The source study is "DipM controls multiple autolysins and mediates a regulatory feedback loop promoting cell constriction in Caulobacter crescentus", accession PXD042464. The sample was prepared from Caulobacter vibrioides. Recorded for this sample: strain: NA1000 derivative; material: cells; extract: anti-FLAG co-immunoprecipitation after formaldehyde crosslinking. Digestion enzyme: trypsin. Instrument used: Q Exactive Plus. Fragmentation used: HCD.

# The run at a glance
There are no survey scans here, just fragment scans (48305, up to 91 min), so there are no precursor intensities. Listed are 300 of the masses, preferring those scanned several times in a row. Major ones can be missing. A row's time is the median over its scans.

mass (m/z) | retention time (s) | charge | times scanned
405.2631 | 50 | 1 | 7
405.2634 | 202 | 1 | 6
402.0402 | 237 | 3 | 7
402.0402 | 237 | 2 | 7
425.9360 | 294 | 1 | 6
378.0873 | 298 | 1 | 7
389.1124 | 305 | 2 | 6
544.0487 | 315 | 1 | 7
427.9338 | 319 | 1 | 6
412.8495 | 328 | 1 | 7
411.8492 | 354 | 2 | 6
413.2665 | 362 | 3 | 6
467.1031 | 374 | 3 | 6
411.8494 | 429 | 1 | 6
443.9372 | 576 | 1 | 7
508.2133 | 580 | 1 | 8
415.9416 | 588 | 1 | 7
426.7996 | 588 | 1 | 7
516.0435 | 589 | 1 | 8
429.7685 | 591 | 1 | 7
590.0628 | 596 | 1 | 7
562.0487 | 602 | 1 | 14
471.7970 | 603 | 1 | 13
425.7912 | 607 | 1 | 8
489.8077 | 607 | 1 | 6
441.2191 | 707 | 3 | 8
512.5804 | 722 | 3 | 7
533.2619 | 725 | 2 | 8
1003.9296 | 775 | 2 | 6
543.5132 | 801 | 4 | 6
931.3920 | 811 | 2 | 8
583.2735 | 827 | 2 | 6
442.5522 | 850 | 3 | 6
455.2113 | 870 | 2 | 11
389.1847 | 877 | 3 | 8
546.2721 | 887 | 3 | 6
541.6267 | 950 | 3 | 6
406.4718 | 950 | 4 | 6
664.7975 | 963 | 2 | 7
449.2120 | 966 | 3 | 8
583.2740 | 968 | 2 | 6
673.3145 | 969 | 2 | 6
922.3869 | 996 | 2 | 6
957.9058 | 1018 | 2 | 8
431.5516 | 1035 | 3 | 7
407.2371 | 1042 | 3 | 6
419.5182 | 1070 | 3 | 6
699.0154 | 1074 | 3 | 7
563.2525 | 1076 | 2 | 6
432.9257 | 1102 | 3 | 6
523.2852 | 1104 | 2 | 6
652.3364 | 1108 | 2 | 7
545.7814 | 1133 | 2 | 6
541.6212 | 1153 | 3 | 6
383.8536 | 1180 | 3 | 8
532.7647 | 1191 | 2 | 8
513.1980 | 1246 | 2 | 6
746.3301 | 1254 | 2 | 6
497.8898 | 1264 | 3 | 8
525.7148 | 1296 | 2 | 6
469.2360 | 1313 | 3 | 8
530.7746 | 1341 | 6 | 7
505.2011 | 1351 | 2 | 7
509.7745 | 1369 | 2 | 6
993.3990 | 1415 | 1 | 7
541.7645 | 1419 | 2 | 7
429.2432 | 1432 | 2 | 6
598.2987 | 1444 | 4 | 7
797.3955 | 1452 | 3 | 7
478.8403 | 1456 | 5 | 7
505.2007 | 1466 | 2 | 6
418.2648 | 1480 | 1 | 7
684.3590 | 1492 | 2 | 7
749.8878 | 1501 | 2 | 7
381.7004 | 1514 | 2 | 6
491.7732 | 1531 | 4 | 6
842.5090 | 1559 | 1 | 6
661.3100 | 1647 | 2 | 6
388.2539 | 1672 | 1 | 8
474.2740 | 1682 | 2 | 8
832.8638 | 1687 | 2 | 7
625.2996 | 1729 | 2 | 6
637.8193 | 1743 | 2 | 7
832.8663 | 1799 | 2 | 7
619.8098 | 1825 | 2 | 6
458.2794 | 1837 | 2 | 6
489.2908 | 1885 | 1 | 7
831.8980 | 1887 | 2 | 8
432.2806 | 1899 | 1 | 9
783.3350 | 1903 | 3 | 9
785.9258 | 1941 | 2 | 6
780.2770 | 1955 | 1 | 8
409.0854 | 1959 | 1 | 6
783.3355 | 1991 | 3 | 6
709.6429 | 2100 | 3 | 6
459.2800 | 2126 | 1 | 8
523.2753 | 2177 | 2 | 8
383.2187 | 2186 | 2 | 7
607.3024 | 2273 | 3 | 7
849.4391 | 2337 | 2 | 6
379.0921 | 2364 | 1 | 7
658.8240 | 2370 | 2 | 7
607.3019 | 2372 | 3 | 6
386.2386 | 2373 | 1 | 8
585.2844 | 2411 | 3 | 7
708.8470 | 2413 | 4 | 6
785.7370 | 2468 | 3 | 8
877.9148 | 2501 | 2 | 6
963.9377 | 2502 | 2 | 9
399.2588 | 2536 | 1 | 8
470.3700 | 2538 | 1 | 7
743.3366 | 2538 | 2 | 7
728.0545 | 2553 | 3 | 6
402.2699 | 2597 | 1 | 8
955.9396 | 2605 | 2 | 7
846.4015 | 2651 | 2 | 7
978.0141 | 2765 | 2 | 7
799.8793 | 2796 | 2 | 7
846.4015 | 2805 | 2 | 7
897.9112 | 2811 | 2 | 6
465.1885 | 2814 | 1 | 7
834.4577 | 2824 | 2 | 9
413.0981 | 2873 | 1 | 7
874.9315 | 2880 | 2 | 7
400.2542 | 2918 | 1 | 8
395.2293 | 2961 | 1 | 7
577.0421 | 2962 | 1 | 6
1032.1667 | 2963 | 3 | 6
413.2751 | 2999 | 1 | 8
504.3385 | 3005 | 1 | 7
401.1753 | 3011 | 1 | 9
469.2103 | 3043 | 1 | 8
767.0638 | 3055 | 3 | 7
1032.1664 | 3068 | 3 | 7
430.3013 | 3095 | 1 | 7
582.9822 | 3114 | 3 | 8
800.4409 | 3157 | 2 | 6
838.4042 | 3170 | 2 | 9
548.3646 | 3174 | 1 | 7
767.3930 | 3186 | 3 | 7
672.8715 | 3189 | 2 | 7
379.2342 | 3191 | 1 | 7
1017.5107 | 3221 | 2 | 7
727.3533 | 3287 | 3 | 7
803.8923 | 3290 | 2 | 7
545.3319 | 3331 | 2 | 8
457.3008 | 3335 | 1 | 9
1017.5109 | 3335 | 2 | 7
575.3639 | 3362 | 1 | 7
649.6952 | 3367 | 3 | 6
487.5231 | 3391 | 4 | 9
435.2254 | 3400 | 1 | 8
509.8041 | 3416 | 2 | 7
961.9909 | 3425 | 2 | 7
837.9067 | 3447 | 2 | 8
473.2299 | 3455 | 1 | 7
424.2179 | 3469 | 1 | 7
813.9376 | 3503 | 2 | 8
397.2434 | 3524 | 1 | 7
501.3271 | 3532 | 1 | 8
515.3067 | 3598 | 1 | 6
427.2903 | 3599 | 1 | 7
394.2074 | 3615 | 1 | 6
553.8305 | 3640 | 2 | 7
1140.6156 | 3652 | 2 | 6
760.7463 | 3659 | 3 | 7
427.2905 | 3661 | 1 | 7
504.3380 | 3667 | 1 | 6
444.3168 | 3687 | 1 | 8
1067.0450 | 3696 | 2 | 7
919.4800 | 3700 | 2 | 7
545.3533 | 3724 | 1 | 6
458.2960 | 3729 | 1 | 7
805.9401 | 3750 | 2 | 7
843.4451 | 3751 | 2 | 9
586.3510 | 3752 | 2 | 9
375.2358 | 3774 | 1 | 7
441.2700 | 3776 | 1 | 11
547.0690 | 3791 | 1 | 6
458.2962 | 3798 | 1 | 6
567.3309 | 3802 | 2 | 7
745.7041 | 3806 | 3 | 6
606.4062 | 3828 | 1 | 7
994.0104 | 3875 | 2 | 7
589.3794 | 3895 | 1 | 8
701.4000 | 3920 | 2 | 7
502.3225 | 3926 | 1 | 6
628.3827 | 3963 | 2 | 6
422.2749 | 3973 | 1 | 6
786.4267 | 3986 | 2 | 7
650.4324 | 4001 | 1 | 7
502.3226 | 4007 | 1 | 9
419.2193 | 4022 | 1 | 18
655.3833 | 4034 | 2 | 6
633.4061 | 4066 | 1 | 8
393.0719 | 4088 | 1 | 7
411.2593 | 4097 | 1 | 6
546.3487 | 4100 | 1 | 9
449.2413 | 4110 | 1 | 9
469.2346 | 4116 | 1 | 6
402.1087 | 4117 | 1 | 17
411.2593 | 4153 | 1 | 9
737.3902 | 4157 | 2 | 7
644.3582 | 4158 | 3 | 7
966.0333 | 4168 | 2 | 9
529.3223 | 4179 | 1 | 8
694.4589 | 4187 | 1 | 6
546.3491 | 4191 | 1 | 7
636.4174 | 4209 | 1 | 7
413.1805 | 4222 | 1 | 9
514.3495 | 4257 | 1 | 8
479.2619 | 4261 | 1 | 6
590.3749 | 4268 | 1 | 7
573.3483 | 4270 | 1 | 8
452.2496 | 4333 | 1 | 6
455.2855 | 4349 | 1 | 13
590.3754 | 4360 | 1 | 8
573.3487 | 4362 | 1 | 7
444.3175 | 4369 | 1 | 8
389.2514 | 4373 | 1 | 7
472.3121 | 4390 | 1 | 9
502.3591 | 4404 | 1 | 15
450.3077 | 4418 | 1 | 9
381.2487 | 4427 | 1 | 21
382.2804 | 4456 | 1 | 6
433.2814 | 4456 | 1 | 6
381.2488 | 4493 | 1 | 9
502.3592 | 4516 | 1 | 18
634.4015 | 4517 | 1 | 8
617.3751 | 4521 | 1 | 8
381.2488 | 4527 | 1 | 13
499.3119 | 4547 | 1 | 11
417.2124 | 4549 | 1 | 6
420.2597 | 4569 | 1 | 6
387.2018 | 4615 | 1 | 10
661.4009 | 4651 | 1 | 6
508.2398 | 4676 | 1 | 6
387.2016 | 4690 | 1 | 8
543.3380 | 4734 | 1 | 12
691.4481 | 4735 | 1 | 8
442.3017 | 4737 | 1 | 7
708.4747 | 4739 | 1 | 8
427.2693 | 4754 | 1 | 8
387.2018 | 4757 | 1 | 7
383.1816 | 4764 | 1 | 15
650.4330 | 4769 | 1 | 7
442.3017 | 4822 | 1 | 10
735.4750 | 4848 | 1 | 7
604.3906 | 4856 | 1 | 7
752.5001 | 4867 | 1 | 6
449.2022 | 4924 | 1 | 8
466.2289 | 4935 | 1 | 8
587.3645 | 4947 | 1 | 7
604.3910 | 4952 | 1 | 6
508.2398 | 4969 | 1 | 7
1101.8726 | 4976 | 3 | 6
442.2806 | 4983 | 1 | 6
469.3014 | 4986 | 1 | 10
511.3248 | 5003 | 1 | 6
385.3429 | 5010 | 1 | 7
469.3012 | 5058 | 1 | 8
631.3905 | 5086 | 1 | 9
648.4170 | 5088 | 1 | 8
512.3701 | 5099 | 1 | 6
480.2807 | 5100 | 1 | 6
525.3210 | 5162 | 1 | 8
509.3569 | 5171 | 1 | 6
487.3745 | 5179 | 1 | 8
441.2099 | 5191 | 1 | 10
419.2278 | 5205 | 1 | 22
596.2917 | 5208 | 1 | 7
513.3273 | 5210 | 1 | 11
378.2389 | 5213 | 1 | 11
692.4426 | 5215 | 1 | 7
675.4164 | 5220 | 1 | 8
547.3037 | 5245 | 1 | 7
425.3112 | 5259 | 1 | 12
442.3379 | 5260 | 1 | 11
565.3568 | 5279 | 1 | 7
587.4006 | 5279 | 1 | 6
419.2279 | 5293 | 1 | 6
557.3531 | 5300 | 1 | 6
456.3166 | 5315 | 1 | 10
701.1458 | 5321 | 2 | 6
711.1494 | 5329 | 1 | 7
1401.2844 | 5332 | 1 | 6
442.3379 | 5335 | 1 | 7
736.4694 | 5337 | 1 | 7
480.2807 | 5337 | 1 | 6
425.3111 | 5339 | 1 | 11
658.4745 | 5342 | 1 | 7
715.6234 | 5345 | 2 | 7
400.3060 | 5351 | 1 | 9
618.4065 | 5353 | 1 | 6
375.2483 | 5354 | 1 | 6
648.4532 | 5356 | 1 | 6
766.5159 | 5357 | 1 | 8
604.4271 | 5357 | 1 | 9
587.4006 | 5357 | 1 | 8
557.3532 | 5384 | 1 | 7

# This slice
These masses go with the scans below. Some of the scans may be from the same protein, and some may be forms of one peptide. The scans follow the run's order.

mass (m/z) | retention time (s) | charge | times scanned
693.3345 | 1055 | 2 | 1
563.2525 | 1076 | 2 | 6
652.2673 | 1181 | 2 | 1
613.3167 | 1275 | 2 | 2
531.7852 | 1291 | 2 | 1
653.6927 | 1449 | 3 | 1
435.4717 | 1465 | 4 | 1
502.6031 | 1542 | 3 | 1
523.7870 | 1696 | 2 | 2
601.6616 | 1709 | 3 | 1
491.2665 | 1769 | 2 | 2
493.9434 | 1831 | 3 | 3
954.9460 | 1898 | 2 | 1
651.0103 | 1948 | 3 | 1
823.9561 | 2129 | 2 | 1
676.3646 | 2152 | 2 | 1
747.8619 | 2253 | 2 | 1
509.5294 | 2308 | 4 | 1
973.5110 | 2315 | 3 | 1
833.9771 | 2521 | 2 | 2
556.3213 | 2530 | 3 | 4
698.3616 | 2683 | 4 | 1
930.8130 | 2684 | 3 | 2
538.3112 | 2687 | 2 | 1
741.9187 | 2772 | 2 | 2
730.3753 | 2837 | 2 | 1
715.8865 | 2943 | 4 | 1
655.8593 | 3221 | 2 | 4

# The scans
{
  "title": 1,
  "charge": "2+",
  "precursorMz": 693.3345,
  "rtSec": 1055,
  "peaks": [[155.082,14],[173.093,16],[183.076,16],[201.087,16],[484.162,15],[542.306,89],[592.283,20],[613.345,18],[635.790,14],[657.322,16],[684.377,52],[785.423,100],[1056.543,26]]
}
Fragment matches: y6 = 542.306, y7 = 613.345, y8 = 684.377, y9 = 785.423, y12 = 1056.543, b2 = 201.087, b2-H2O = 183.076, b5-H2O = 484.162, a2 = 173.093, internal PG = 155.082
Candidate: EAEGDVTAAPGVGGR
Match confidence: very likely, 90%
Source protein: Methionine import ATP-binding protein MetN (metN, Q9A502)

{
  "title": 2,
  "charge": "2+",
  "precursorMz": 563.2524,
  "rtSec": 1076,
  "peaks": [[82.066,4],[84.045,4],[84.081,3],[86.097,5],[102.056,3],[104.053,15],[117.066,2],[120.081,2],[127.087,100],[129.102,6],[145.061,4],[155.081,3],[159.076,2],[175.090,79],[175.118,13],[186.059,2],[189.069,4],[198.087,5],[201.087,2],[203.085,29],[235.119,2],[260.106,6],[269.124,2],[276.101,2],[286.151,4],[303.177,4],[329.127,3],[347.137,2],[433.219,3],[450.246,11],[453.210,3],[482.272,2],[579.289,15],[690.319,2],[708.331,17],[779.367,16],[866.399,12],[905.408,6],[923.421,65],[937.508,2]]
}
Fragment matches: y1 = 175.118, y2 = 303.177, y3 = 450.246, y4 = 579.289, y5 = 708.331, y6 = 779.367, y7 = 866.399, y8 = 923.421, b2 = 203.085, b3 = 260.106, b4 = 347.137, y2-NH3 = 286.151, y3-NH3 = 433.219, y5-H2O = 690.319, y8-H2O = 905.408, y8-H2O 2+ = 453.210, b4-H2O = 329.127, a2 = 175.090, internal GS-CO = 117.066, internal GS = 145.061, internal SA = 159.076, internal MG = 189.069, internal AE = 201.087, internal MGS = 276.101, immonium E-H2O = 84.045, immonium E = 102.056, immonium M = 104.053, immonium F = 120.081
Candidate: AMGSAEEFQR
Match confidence: near certain, 99%
Source protein: Electron transfer flavoprotein subunit alpha (CCNA_00763, A0A0H3C7R1)

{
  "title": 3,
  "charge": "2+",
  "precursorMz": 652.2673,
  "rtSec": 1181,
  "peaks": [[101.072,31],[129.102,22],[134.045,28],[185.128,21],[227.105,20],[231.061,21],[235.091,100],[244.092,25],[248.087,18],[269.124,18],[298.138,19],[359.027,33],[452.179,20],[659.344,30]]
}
Fragment matches: y1 = 134.045, y2 = 235.091, b3 = 269.124, b5-NH3 = 452.179, internal PE = 227.105, internal DD = 231.061, internal DQ = 244.092, internal PEA = 298.138, immonium Q = 101.072
Candidate: NGPEAEIDDQTD
Match confidence: toss-up, 60%
Source protein: UPF0339 protein CC_2965 (CC_2965, Q9A478), if the peptide is right

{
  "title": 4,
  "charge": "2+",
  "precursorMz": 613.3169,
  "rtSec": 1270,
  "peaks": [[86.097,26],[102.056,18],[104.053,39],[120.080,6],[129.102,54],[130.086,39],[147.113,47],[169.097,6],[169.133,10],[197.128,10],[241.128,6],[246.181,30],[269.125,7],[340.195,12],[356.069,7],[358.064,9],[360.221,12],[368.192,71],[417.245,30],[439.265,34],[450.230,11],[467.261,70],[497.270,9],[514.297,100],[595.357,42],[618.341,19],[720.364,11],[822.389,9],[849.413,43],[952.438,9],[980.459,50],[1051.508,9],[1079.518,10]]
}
Fragment matches: y1 = 147.113, y2 = 246.181, b6 = 720.364, b7 = 849.413, b8 = 980.459, b9 = 1079.518, y1-H2O = 129.102, y1-NH3 = 130.086, b2-NH3 = 241.128, immonium E = 102.056, immonium M = 104.053, immonium F = 120.080
Candidate: TRFVSEEMVK
Match confidence: very likely, 90%
Source protein: Electron transfer flavoprotein subunit alpha (CCNA_00763, A0A0H3C7R1)

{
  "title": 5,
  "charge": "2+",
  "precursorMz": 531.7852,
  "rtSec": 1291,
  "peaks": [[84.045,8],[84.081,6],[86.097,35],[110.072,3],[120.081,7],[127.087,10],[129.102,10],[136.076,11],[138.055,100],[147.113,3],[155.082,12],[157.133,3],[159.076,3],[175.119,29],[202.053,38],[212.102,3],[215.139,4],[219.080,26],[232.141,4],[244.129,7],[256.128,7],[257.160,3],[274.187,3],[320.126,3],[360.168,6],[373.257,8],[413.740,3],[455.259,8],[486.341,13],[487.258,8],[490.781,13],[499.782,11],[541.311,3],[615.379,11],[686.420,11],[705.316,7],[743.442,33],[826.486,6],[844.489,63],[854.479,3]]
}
Fragment matches: y1 = 175.119, y2 = 274.187, y3 = 373.257, y4 = 486.341, y5 = 615.379, y6 = 686.420, y7 = 743.442, y8 = 844.489, b2 = 219.080, b3 = 320.126, y2-NH3 = 257.160, y8-H2O = 826.486, y8-H2O 2+ = 413.740, y9-H2O 2+ = 487.258, b2-CH4SO = 155.082, b3-CH4SO = 256.128, precursor-CH4SO 2+ = 499.782, internal TG = 159.076, immonium E-H2O = 84.045, immonium L/I = 86.097
Candidate: AM[+15.9949]TGAEIVVR
Match confidence: near certain, 99%
Source protein: Acetolactate synthase (CCNA_02185, A0A0H3CA17)

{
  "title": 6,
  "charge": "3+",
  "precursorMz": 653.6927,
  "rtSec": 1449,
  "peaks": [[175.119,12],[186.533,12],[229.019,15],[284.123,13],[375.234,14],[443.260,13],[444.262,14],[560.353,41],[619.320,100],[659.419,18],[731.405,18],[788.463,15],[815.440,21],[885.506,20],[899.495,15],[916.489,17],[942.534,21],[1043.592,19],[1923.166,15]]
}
Fragment matches: y1 = 175.119, y5 = 560.353, y6 = 659.419, y7 = 788.463, y8 = 885.506, y8 2+ = 443.260, y9 = 942.534, y10 = 1043.592, b5 = 619.320, b7 = 815.440, b8 = 916.489, y4-NH3 = 444.262, internal GEP = 284.123
Candidate: RLYGEPVTTGPEVVSAKR
Match confidence: near certain, 99%
Source protein: Sialic acid-specific 9-O-acetylesterase (CCNA_03151, A0A0H3CCH7)

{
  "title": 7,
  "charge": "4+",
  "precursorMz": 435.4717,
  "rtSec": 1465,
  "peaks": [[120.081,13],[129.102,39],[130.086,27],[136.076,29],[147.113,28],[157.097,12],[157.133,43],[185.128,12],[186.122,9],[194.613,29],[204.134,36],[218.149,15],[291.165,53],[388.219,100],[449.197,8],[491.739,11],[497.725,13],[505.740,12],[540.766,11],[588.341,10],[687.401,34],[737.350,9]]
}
Fragment matches: y1 = 147.113, y2 = 204.134, y3 = 291.165, y4 = 388.219, y4 2+ = 194.613, b6 = 737.350, b7 2+ = 449.197, b8 2+ = 505.740, y1-H2O = 129.102, y1-NH3 = 130.086, y2-H2O = 186.122
Candidate: VEKHENC[+57.0215]LPMIPSGK
Match confidence: near certain, 99%
Source protein: Acetolactate synthase (CCNA_02185, A0A0H3CA17)

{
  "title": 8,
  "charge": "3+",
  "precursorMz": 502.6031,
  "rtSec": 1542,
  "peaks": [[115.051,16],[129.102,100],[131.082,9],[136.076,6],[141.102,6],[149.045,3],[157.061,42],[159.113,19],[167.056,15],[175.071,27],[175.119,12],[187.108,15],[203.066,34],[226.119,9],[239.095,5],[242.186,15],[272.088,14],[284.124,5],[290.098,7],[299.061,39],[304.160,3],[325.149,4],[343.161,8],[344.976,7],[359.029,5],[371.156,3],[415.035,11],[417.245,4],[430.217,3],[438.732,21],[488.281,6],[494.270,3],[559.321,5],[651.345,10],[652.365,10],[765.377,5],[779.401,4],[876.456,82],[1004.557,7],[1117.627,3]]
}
Fragment matches: y1 = 175.119, y2 = 304.160, y3 = 417.245, y4 = 488.281, y5 = 651.345, y6 = 779.401, y7 = 876.456, y7 2+ = 438.732, y8 = 1004.557, y9 = 1117.627, y9 2+ = 559.321, y11 2+ = 652.365, b2 = 203.066, b3 = 290.098, y7-NH3 2+ = 430.217, y8-NH3 2+ = 494.270, b3-H2O = 272.088, b4-H2O = 371.156, a2 = 175.071, internal SV-CO = 159.113, internal SV = 187.108, internal PQ = 226.119, internal IK = 242.186, immonium Y = 136.076
Candidate: SDSVIKPQYAIER
Match confidence: near certain, 99%
Source protein: Acetolactate synthase (CCNA_02185, A0A0H3CA17)

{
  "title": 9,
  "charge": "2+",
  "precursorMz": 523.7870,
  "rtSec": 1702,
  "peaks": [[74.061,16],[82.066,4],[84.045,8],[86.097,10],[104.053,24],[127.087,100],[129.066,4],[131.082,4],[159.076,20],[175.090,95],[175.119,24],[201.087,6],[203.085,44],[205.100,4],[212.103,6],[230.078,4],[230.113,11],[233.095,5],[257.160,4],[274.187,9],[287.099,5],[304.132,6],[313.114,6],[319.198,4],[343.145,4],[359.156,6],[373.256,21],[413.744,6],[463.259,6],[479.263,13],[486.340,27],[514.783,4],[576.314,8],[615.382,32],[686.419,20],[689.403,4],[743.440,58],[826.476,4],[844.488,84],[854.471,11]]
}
Against scan 5, the neutral mass is about 16.00 Da lighter. Recurring here: scan 5's y1, y2, y3, y4, y5, y6, y7 and y8. Moved by the same mass: that scan's b2 to 203.085, b3 to 304.132.
Fragment matches: y1 = 175.119, y2 = 274.187, y3 = 373.256, y4 = 486.340, y5 = 615.382, y6 = 686.419, y7 = 743.440, y8 = 844.488, b2 = 203.085, b3 = 304.132, y2-NH3 = 257.160, y8-H2O = 826.476, y8-H2O 2+ = 413.744, y9-H2O 2+ = 479.263, b4-H2O = 343.145, a2 = 175.090, precursor-H2O 2+ = 514.783, internal GA = 129.066, internal TG-CO = 131.082, internal TG = 159.076, internal AE = 201.087, internal MT-CO = 205.100, internal TGA-H2O = 212.103, internal TGA = 230.113, internal MT = 233.095, internal TGAE = 359.156, immonium T = 74.061, immonium E-H2O = 84.045, immonium L/I = 86.097, immonium M = 104.053
Candidate: AMTGAEIVVR
Match confidence: near certain, 99%
Source protein: Acetolactate synthase (CCNA_02185, A0A0H3CA17)

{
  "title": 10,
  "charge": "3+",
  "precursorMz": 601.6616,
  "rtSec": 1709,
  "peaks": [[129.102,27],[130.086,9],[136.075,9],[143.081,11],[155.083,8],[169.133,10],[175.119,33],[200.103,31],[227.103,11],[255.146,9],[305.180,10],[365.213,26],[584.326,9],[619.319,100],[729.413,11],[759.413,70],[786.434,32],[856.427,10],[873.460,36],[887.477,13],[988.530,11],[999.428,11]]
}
Against scan 6, the neutral mass is about 156.09 Da lighter. Shared peaks include that scan's b5. Moved by the same mass, divided by the ion's charge: scan 6's y8 to 729.413 (y7 here), y8 2+ to 365.213 (y7 2+ here), y9 to 786.434 (y8 here).
Fragment matches: y3 = 305.180, y7 = 729.413, y7 2+ = 365.213, y8 = 786.434, y9 = 887.477, y10 = 988.530, b5 = 619.319, y1-H2O = 129.102, y1-NH3 = 130.086, internal GP = 155.083, internal EP = 227.103, immonium Y = 136.075
Candidate: RLYGEPVTTGPEVVSAK
Match confidence: very likely, 90%
Source protein: Sialic acid-specific 9-O-acetylesterase (CCNA_03151, A0A0H3CCH7)

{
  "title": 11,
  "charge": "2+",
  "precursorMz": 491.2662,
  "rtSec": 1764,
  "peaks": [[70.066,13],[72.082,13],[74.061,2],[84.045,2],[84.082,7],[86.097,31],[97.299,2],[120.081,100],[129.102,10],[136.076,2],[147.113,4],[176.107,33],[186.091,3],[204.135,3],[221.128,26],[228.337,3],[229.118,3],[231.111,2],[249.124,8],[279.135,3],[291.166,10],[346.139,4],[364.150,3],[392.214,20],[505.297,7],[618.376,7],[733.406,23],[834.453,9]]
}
Fragment matches: y1 = 147.113, y2 = 204.135, y3 = 291.166, y4 = 392.214, y5 = 505.297, y6 = 618.376, y7 = 733.406, y8 = 834.453, b2 = 249.124, b3 = 364.150, y1-H2O = 129.102, b2-H2O = 231.111, b3-H2O = 346.139, a2 = 221.128, internal DL = 229.118, immonium T = 74.061, immonium K-NH3 = 84.082, immonium L/I = 86.097, immonium F = 120.081
Candidate: FTDLITSGK
Match confidence: near certain, 99%
Source protein: ferredoxin--NADP(+) reductase (CCNA_03314, A0A0H3CCT2)

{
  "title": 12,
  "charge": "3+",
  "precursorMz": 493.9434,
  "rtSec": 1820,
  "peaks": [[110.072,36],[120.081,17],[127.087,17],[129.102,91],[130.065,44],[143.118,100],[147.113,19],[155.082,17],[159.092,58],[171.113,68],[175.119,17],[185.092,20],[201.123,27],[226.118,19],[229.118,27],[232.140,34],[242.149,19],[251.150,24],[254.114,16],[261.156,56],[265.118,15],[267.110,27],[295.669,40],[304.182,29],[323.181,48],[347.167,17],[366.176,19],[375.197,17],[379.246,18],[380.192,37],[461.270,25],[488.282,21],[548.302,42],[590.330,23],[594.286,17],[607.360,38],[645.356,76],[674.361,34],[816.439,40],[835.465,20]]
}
Fragment matches: y1 = 147.113, y2 = 261.156, y4 = 461.270, y5 = 548.302, y6 = 645.356, y6 2+ = 323.181, b3 = 379.246, b5 = 607.360, b5 2+ = 304.182, b7 = 835.465, y1-H2O = 129.102, b5-NH3 = 590.330, b5-NH3 2+ = 295.669, internal HID = 366.176, immonium H = 110.072
Candidate: KIHIDIDPSSINK
Match confidence: near certain, 99%
Source protein: Acetolactate synthase (CCNA_02185, A0A0H3CA17)
Probable second peptide in the scan: AVAAWLNNK (2+, m/z 493.78): b2 = 171.113, b3 = 242.149, y3 = 375.197, y4 = 488.282, y5 = 674.361, y7 = 816.439

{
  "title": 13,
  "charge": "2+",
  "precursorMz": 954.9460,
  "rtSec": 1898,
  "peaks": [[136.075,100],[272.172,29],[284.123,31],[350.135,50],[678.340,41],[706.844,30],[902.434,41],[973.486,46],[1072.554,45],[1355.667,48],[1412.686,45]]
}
Fragment matches: y2 = 272.172, y9 = 973.486, y10 = 1072.554, y13 = 1355.667, y13 2+ = 678.340, y14 = 1412.686, y14 2+ = 706.844, b3 = 350.135, internal PGE = 284.123, immonium Y = 136.075
Candidate: GEYFGPGEVASTHAYAPR
Match confidence: very likely, 90%
Source protein: Acetolactate synthase (CCNA_02185, A0A0H3CA17)

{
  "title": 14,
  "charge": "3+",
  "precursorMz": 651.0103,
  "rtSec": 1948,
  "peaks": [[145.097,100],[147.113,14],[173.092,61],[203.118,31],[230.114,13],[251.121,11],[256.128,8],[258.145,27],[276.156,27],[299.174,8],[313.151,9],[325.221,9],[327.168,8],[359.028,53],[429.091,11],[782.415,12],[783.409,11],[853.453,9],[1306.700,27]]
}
Fragment matches: y1 = 147.113, y2 = 276.156, y6 = 782.415, y7 = 853.453, y11 = 1306.700, b2 = 173.092, y2-H2O = 258.145, b3-H2O = 256.128, b4-H2O = 327.168, a2 = 145.097, internal ASA = 230.114, internal PVK = 325.221
Candidate: TATASAAAPVKEAPYFVEK
Match confidence: very likely, 90%
Source protein: ferredoxin--NADP(+) reductase (CCNA_03314, A0A0H3CCT2)

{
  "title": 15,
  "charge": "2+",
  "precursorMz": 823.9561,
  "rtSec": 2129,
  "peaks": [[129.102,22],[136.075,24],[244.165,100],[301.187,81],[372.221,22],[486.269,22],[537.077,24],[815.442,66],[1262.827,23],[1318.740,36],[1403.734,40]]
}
Fragment matches: y2 = 244.165, y3 = 301.187, y4 = 372.221, y5 = 486.269, b14 = 1403.734, y1-H2O = 129.102, precursor-NH3 2+ = 815.442, immonium Y = 136.075
Candidate: RPIFYTGGGVINAGPK
Match confidence: very likely, 90%
Source protein: Acetolactate synthase (CCNA_02185, A0A0H3CA17)

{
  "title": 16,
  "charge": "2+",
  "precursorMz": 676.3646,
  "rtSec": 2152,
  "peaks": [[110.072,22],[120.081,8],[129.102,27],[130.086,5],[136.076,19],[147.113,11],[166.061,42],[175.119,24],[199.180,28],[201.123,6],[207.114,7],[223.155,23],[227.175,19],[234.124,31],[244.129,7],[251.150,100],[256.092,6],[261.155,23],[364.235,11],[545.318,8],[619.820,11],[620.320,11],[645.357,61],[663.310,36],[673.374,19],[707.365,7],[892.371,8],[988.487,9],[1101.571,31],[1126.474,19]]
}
Compared with scan 12, this peptide measures about 128.09 Da lighter. Shared peaks include that scan's y1, y2 and y6. Moved by the same mass: scan 12's b3 to 251.150 (b2 here), b7 to 707.365 (b6 here).
Fragment matches: y1 = 147.113, y2 = 261.155, y6 = 645.357, y9 = 988.487, y10 = 1101.571, y11 2+ = 619.820, b2 = 251.150, b3 = 364.235, b6 = 707.365, y1-H2O = 129.102, y1-NH3 = 130.086, y2-NH3 = 244.129, a2 = 223.155, internal SI = 201.123, immonium H = 110.072, y11 2+ M+1 = 620.320
Candidate: IHIDIDPSSINK
Match confidence: near certain, 99%
Source protein: Acetolactate synthase (CCNA_02185, A0A0H3CA17)

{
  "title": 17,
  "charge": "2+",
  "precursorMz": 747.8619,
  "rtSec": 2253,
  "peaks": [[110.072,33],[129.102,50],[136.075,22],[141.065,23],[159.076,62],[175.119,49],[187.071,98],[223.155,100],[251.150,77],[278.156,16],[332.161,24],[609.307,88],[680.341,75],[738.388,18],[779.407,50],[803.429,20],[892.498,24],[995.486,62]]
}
Fragment matches: y2 = 278.156, y5 = 609.307, y6 = 680.341, y7 = 779.407, y8 = 892.498, b2 = 187.071, y1-H2O = 129.102, y3-NH3 = 332.161, a2 = 159.076, immonium Y = 136.075
Candidate: GEESAELVAPYAMK
Match confidence: very likely, 90%
Source protein: Carboxypeptidase Q (CCNA_02627, A0A0H3CB13)

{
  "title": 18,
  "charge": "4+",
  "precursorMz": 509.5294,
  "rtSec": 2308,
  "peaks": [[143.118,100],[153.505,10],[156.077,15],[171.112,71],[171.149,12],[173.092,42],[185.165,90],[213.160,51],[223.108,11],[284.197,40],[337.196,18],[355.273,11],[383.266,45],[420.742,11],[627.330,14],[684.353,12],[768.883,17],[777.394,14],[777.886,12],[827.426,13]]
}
Fragment matches: y7 2+ = 420.742, y11 2+ = 627.330, y12 2+ = 684.353, y14 2+ = 777.394, b2 = 171.112, b3 = 284.197, b4 = 383.266, y14-NH3 2+ = 768.883, a2 = 143.118, a4 = 355.273, internal AT = 173.092, internal VL-CO = 185.165, internal VL = 213.160
Candidate: AVLVVADNDNALLRDATHK
Match confidence: very likely, 90%
Source protein: Electron transfer flavoprotein subunit alpha (CCNA_00763, A0A0H3C7R1)

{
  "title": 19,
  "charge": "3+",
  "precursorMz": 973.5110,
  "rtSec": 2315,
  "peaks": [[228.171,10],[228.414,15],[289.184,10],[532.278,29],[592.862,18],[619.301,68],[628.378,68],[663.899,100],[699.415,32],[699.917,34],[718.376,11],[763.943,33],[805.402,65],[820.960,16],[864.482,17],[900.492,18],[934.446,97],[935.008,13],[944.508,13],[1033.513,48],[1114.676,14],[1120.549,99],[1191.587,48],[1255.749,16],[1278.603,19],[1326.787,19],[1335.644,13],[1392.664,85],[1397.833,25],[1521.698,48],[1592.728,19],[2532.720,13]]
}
Fragment matches: y3 = 289.184, y6 = 532.278, y7 = 619.301, y8 = 718.376, y9 = 805.402, y10 = 934.446, y11 = 1033.513, y12 = 1120.549, y13 = 1191.587, y14 = 1278.603, y15 = 1335.644, y16 = 1392.664, y17 = 1521.698, y18 = 1592.728, b2 = 228.171, b11 2+ = 592.862, b12 = 1255.749, b12 2+ = 628.378, b13 = 1326.787, b13 2+ = 663.899, b14 = 1397.833, b14 2+ = 699.415, b15 2+ = 763.943, b17 2+ = 820.960, b18 2+ = 864.482, b20-NH3 2+ = 935.008, b14 2+ M+1 = 699.917
Candidate: KVITVRPTAFAAAAEGGSASVESVSGADAAK
Match confidence: near certain, 99%
Source protein: Electron transfer flavoprotein subunit alpha (CCNA_00763, A0A0H3C7R1)

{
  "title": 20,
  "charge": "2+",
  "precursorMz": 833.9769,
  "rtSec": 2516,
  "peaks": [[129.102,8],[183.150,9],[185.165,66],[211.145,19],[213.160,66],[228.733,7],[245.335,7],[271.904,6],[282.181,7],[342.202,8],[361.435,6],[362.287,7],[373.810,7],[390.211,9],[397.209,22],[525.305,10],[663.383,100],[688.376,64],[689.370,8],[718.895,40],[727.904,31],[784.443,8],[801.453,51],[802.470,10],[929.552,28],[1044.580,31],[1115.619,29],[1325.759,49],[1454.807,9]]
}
Fragment matches: y4 = 390.211, y8 = 688.376, y9 = 801.453, y10 = 929.552, y11 = 1044.580, y12 = 1115.619, y14 = 1325.759, y14 2+ = 663.383, y15 = 1454.807, y15 2+ = 727.904, y16 2+ = 784.443, b2 = 213.160, b3 = 342.202, y15-H2O 2+ = 718.895, a2 = 185.165, internal PL-CO = 183.150, internal PL = 211.145, internal PLA = 282.181, internal PLAD = 397.209, internal PLADK = 525.305
Candidate: VIEPLADKLGAAVGASR
Match confidence: near certain, 99%
Source protein: Electron transfer flavoprotein subunit alpha (CCNA_00763, A0A0H3C7R1)

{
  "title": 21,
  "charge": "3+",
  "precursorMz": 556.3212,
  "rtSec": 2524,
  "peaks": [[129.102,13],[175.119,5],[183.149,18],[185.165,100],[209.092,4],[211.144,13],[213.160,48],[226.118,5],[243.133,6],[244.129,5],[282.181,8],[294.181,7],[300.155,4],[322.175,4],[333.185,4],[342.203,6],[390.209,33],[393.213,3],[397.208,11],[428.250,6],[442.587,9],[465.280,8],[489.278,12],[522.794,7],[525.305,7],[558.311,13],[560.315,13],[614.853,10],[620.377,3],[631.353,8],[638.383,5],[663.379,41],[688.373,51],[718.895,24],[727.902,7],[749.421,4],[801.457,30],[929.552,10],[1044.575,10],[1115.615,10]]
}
The same neutral mass as scan 20, in a different charge state and at about the same time. Recurring here: that scan's y4, y8, y9, y10, y11, y12, y14 2+ and y15 2+.
Fragment matches: y1 = 175.119, y3 = 333.185, y4 = 390.209, y5 = 489.278, y6 = 560.315, y7 = 631.353, y8 = 688.373, y9 = 801.457, y10 = 929.552, y10 2+ = 465.280, y11 = 1044.575, y11 2+ = 522.794, y12 = 1115.615, y12 2+ = 558.311, y13 2+ = 614.853, y14 2+ = 663.379, y14 3+ = 442.587, y15 2+ = 727.902, b2 = 213.160, b3 = 342.203, y15-H2O 2+ = 718.895, a2 = 185.165, internal PL-CO = 183.149, internal PL = 211.144, internal IE = 243.133, internal DK = 244.129, internal PLA = 282.181, internal LAD = 300.155, internal PLAD = 397.208, internal LADK = 428.250, internal PLADK = 525.305, internal PLADKL = 638.383
Candidate: VIEPLADKLGAAVGASR
Match confidence: near certain, 99%
Source protein: Electron transfer flavoprotein subunit alpha (CCNA_00763, A0A0H3C7R1)

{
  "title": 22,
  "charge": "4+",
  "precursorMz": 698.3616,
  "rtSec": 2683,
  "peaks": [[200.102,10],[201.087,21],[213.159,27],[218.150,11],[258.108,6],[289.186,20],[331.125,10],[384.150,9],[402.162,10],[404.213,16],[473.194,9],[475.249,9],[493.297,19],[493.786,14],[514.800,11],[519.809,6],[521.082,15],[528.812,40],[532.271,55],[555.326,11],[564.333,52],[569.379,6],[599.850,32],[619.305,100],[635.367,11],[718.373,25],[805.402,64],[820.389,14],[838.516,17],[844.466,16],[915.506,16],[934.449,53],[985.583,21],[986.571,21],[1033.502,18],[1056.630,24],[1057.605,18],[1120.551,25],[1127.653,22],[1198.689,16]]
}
Against scan 19, this peptide measures about 128.09 Da lighter. Shared peaks include scan 19's y3, y6, y7, y8, y9, y10, y11 and y12. Moved by the same mass, divided by the ion's charge: that scan's b11 2+ to 528.812 (b10 2+ here), b12 to 1127.653 (b11 here), b12 2+ to 564.333 (b11 2+ here), b13 to 1198.689 (b12 here), b13 2+ to 599.850 (b12 2+ here).
Fragment matches: y2 = 218.150, y3 = 289.186, y4 = 404.213, y5 = 475.249, y6 = 532.271, y7 = 619.305, y8 = 718.373, y9 = 805.402, y10 = 934.449, y11 = 1033.502, y12 = 1120.551, b2 = 213.159, b5 = 569.379, b8 = 838.516, b9 = 985.583, b9 2+ = 493.297, b10 = 1056.630, b10 2+ = 528.812, b11 = 1127.653, b11 2+ = 564.333, b12 = 1198.689, b12 2+ = 599.850, b13 2+ = 635.367, b10-H2O 2+ = 519.809, b11-H2O 2+ = 555.326, internal AE = 201.087, internal AEG = 258.108, internal EGGS = 331.125
Candidate: VITVRPTAFAAAAEGGSASVESVSGADAAK
Match confidence: near certain, 99%
Source protein: Electron transfer flavoprotein subunit alpha (CCNA_00763, A0A0H3C7R1)

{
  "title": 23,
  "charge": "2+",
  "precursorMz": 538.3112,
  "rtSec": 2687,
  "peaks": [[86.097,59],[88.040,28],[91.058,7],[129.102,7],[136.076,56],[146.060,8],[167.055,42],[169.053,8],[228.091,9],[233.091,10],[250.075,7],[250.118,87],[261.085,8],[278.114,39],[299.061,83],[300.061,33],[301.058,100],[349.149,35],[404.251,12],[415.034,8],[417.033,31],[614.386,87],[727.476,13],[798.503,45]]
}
Fragment matches: y4 = 404.251, y6 = 614.386, y7 = 727.476, y8 = 798.503, b2 = 278.114, b3 = 349.149, y1-H2O = 129.102, b2-NH3 = 261.085, a2 = 250.118, immonium L/I = 86.097, immonium Y = 136.076
Candidate: NYALPIGSLK
Match confidence: very likely, 90%
Source protein: Sialic acid-specific 9-O-acetylesterase (CCNA_03151, A0A0H3CCH7)

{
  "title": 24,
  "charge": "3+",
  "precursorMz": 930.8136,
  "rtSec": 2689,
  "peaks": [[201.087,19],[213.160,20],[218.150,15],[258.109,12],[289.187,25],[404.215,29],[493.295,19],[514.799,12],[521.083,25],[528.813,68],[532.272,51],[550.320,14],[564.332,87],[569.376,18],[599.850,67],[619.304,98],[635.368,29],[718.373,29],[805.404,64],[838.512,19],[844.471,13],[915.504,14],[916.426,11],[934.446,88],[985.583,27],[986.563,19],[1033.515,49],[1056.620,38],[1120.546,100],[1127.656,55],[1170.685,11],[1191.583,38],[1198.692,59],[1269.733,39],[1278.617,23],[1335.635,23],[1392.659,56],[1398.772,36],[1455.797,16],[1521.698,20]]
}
Same neutral mass as scan 22, in a different charge state and at about the same time. The peaks in common include that scan's y4, y6, y7, y8, y9, y10, y11 and y12.
Fragment matches: y2 = 218.150, y3 = 289.187, y4 = 404.215, y6 = 532.272, y7 = 619.304, y8 = 718.373, y9 = 805.404, y10 = 934.446, y11 = 1033.515, y12 = 1120.546, y13 = 1191.583, y14 = 1278.617, y15 = 1335.635, y16 = 1392.659, y17 = 1521.698, b2 = 213.160, b5 = 569.376, b8 = 838.512, b9 = 985.583, b9 2+ = 493.295, b10 = 1056.620, b10 2+ = 528.813, b11 = 1127.656, b11 2+ = 564.332, b12 = 1198.692, b12 2+ = 599.850, b13 = 1269.733, b13 2+ = 635.368, b14 = 1398.772, b15 = 1455.797, internal AE = 201.087, internal AEG = 258.109
Candidate: VITVRPTAFAAAAEGGSASVESVSGADAAK
Match confidence: near certain, 99%
Source protein: Electron transfer flavoprotein subunit alpha (CCNA_00763, A0A0H3C7R1)

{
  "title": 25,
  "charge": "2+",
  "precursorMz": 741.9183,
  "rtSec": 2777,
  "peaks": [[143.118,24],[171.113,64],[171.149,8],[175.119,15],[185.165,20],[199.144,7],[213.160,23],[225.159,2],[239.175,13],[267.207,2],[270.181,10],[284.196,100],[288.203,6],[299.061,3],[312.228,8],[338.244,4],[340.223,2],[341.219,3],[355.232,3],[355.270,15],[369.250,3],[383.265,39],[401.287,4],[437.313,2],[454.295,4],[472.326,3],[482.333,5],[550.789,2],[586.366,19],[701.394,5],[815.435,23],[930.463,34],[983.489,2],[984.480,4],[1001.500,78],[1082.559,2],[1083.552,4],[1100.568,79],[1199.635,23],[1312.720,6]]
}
Against scan 18, the neutral mass is about 552.27 Da lighter. Shared peaks include scan 18's b2, b3 and b4.
Fragment matches: y1 = 175.119, y2 = 288.203, y3 = 401.287, y4 = 472.326, y5 = 586.366, y6 = 701.394, y7 = 815.435, y8 = 930.463, y9 = 1001.500, y10 = 1100.568, y10 2+ = 550.789, y11 = 1199.635, y12 = 1312.720, b2 = 171.113, b3 = 284.196, b4 = 383.265, b5 = 482.333, y9-H2O = 983.489, y9-NH3 = 984.480, y10-NH3 = 1083.552, a2 = 143.118, a4 = 355.270, internal VV-CO = 171.149, internal VL-CO = 185.165, internal VV = 199.144, internal VL = 213.160, internal VVA = 270.181, internal VLV = 312.228
Candidate: AVLVVADNDNALLR
Match confidence: near certain, 99%
Source protein: Electron transfer flavoprotein subunit alpha (CCNA_00763, A0A0H3C7R1)

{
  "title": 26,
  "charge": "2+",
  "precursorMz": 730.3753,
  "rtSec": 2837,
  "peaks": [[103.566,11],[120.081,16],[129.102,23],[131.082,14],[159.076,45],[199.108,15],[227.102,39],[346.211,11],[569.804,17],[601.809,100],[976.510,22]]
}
Fragment matches: y4 = 346.211, y10 = 976.510, y12 2+ = 601.809, b2 = 159.076, y1-H2O = 129.102, a2 = 131.082, internal PE-CO = 199.108, internal PE = 227.102
Candidate: SAVPELM[+15.9949]DALAAAGK
Match confidence: very likely, 90%
Source protein: Electron transfer flavoprotein subunit alpha (CCNA_00763, A0A0H3C7R1)

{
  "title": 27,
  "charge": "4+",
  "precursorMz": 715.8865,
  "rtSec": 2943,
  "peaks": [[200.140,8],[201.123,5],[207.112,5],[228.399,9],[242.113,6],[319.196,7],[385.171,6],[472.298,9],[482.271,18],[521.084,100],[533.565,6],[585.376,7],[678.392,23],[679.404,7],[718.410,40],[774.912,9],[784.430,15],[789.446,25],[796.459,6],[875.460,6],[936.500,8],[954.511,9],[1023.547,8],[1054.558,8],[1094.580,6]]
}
Fragment matches: y3 = 319.196, y7 = 718.410, y8 = 789.446, y9 = 936.500, y10 = 1023.547, y11 = 1094.580, b4 = 482.271, b6 = 678.392, b10 = 1054.558, y2-H2O = 200.140, y2-NH3 = 201.123, b15-H2O 2+ = 774.912, b17-NH3 2+ = 875.460, internal PGET = 385.171
Candidate: DRPLPVFGTAKPGETVTASFAGQTLTAK
Match confidence: very likely, 90%
Source protein: Sialic acid-specific 9-O-acetylesterase (CCNA_03151, A0A0H3CCH7)

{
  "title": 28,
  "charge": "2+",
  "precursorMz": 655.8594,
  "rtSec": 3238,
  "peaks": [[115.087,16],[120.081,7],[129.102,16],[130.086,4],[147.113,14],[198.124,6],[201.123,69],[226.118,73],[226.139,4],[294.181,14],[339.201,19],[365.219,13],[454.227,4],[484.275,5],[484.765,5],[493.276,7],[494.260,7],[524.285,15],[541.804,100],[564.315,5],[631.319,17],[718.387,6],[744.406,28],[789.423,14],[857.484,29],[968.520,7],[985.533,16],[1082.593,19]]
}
Fragment matches: y1 = 147.113, y2 = 294.181, y3 = 365.219, y4 = 494.260, y5 = 631.319, y6 = 744.406, y7 = 857.484, y8 = 985.533, y8 2+ = 493.276, y9 = 1082.593, y9 2+ = 541.804, b4 = 454.227, y1-H2O = 129.102, y1-NH3 = 130.086, y8-NH3 = 968.520, y8-H2O 2+ = 484.275, y8-NH3 2+ = 484.765, a2 = 201.123, internal PQ-CO = 198.124, internal PQ = 226.118, internal LPQ = 339.201, internal PQIIHE = 718.387, immonium F = 120.081
Candidate: DLPQIIHEAFK
Match confidence: near certain, 99%
Source protein: Acetolactate synthase (CCNA_02185, A0A0H3CA17)

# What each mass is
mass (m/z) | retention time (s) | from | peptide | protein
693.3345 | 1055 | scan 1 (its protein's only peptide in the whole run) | EAEGDVTAAPGVGGR | metN (rests on one peptide)
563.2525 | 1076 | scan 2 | AMGSAEEFQR | Electron transfer flavoprotein subunit alpha (A0A0H3C7R1)
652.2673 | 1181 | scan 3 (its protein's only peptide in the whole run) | NGPEAEIDDQTD (uncertain) | CC_2965, if the peptide is right (rests on one peptide)
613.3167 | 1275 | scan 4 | TRFVSEEMVK | Electron transfer flavoprotein subunit alpha (A0A0H3C7R1)
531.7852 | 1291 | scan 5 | AM[+15.9949]TGAEIVVR | Acetolactate synthase (A0A0H3CA17)
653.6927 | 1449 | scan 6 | RLYGEPVTTGPEVVSAKR | Sialic acid-specific 9-O-acetylesterase (A0A0H3CCH7)
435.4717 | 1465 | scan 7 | VEKHENC[+57.0215]LPMIPSGK | Acetolactate synthase (A0A0H3CA17)
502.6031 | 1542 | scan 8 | SDSVIKPQYAIER | Acetolactate synthase (A0A0H3CA17)
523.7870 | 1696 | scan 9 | AMTGAEIVVR | Acetolactate synthase (A0A0H3CA17)
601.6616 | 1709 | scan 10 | RLYGEPVTTGPEVVSAK | Sialic acid-specific 9-O-acetylesterase (A0A0H3CCH7)
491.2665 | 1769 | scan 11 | FTDLITSGK | ferredoxin--NADP(+) reductase (A0A0H3CCT2)
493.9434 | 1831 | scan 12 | KIHIDIDPSSINK | Acetolactate synthase (A0A0H3CA17)
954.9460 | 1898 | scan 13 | GEYFGPGEVASTHAYAPR | Acetolactate synthase (A0A0H3CA17)
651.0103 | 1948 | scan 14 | TATASAAAPVKEAPYFVEK | ferredoxin--NADP(+) reductase (A0A0H3CCT2)
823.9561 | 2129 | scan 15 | RPIFYTGGGVINAGPK | Acetolactate synthase (A0A0H3CA17)
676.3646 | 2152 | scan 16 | IHIDIDPSSINK | Acetolactate synthase (A0A0H3CA17)
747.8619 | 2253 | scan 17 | GEESAELVAPYAMK | Carboxypeptidase Q (A0A0H3CB13)
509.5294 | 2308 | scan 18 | AVLVVADNDNALLRDATHK | Electron transfer flavoprotein subunit alpha (A0A0H3C7R1)
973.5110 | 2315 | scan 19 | KVITVRPTAFAAAAEGGSASVESVSGADAAK | Electron transfer flavoprotein subunit alpha (A0A0H3C7R1)
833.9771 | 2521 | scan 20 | VIEPLADKLGAAVGASR | Electron transfer flavoprotein subunit alpha (A0A0H3C7R1)
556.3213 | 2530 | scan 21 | VIEPLADKLGAAVGASR | Electron transfer flavoprotein subunit alpha (A0A0H3C7R1)
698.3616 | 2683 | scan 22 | VITVRPTAFAAAAEGGSASVESVSGADAAK | Electron transfer flavoprotein subunit alpha (A0A0H3C7R1)
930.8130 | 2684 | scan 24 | VITVRPTAFAAAAEGGSASVESVSGADAAK | Electron transfer flavoprotein subunit alpha (A0A0H3C7R1)
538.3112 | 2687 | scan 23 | NYALPIGSLK | Sialic acid-specific 9-O-acetylesterase (A0A0H3CCH7)
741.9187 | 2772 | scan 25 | AVLVVADNDNALLR | Electron transfer flavoprotein subunit alpha (A0A0H3C7R1)
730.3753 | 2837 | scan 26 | SAVPELM[+15.9949]DALAAAGK | Electron transfer flavoprotein subunit alpha (A0A0H3C7R1)
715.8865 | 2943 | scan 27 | DRPLPVFGTAKPGETVTASFAGQTLTAK | Sialic acid-specific 9-O-acetylesterase (A0A0H3CCH7)
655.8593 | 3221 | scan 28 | DLPQIIHEAFK | Acetolactate synthase (A0A0H3CA17)

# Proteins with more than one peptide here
- Scans 2, 4, 18, 19, 20, 21, 22, 24, 25 and 26: 8 peptides of Electron transfer flavoprotein subunit alpha (CCNA_00763, A0A0H3C7R1). These scans cover residues 2-20, 143-183, 201-227 and 299-313 of its 313 residues.
- Scans 5, 7, 8, 9, 12, 13, 15, 16 and 28: 8 peptides of Acetolactate synthase (CCNA_02185, A0A0H3CA17). These scans cover residues 19-28, 153-163, 186-203, 223-238, 317-329, 385-397 and 562-576 of its 601 residues.
- Scans 6, 10, 23 and 27: 4 peptides of Sialic acid-specific 9-O-acetylesterase (CCNA_03151, A0A0H3CCH7). These scans cover residues 36-63, 337-346 and 535-552 of its 637 residues.
- Scans 11 and 14: 2 peptides of ferredoxin--NADP(+) reductase (CCNA_03314, A0A0H3CCT2). These scans cover residues 37-55 and 243-251 of its 310 residues.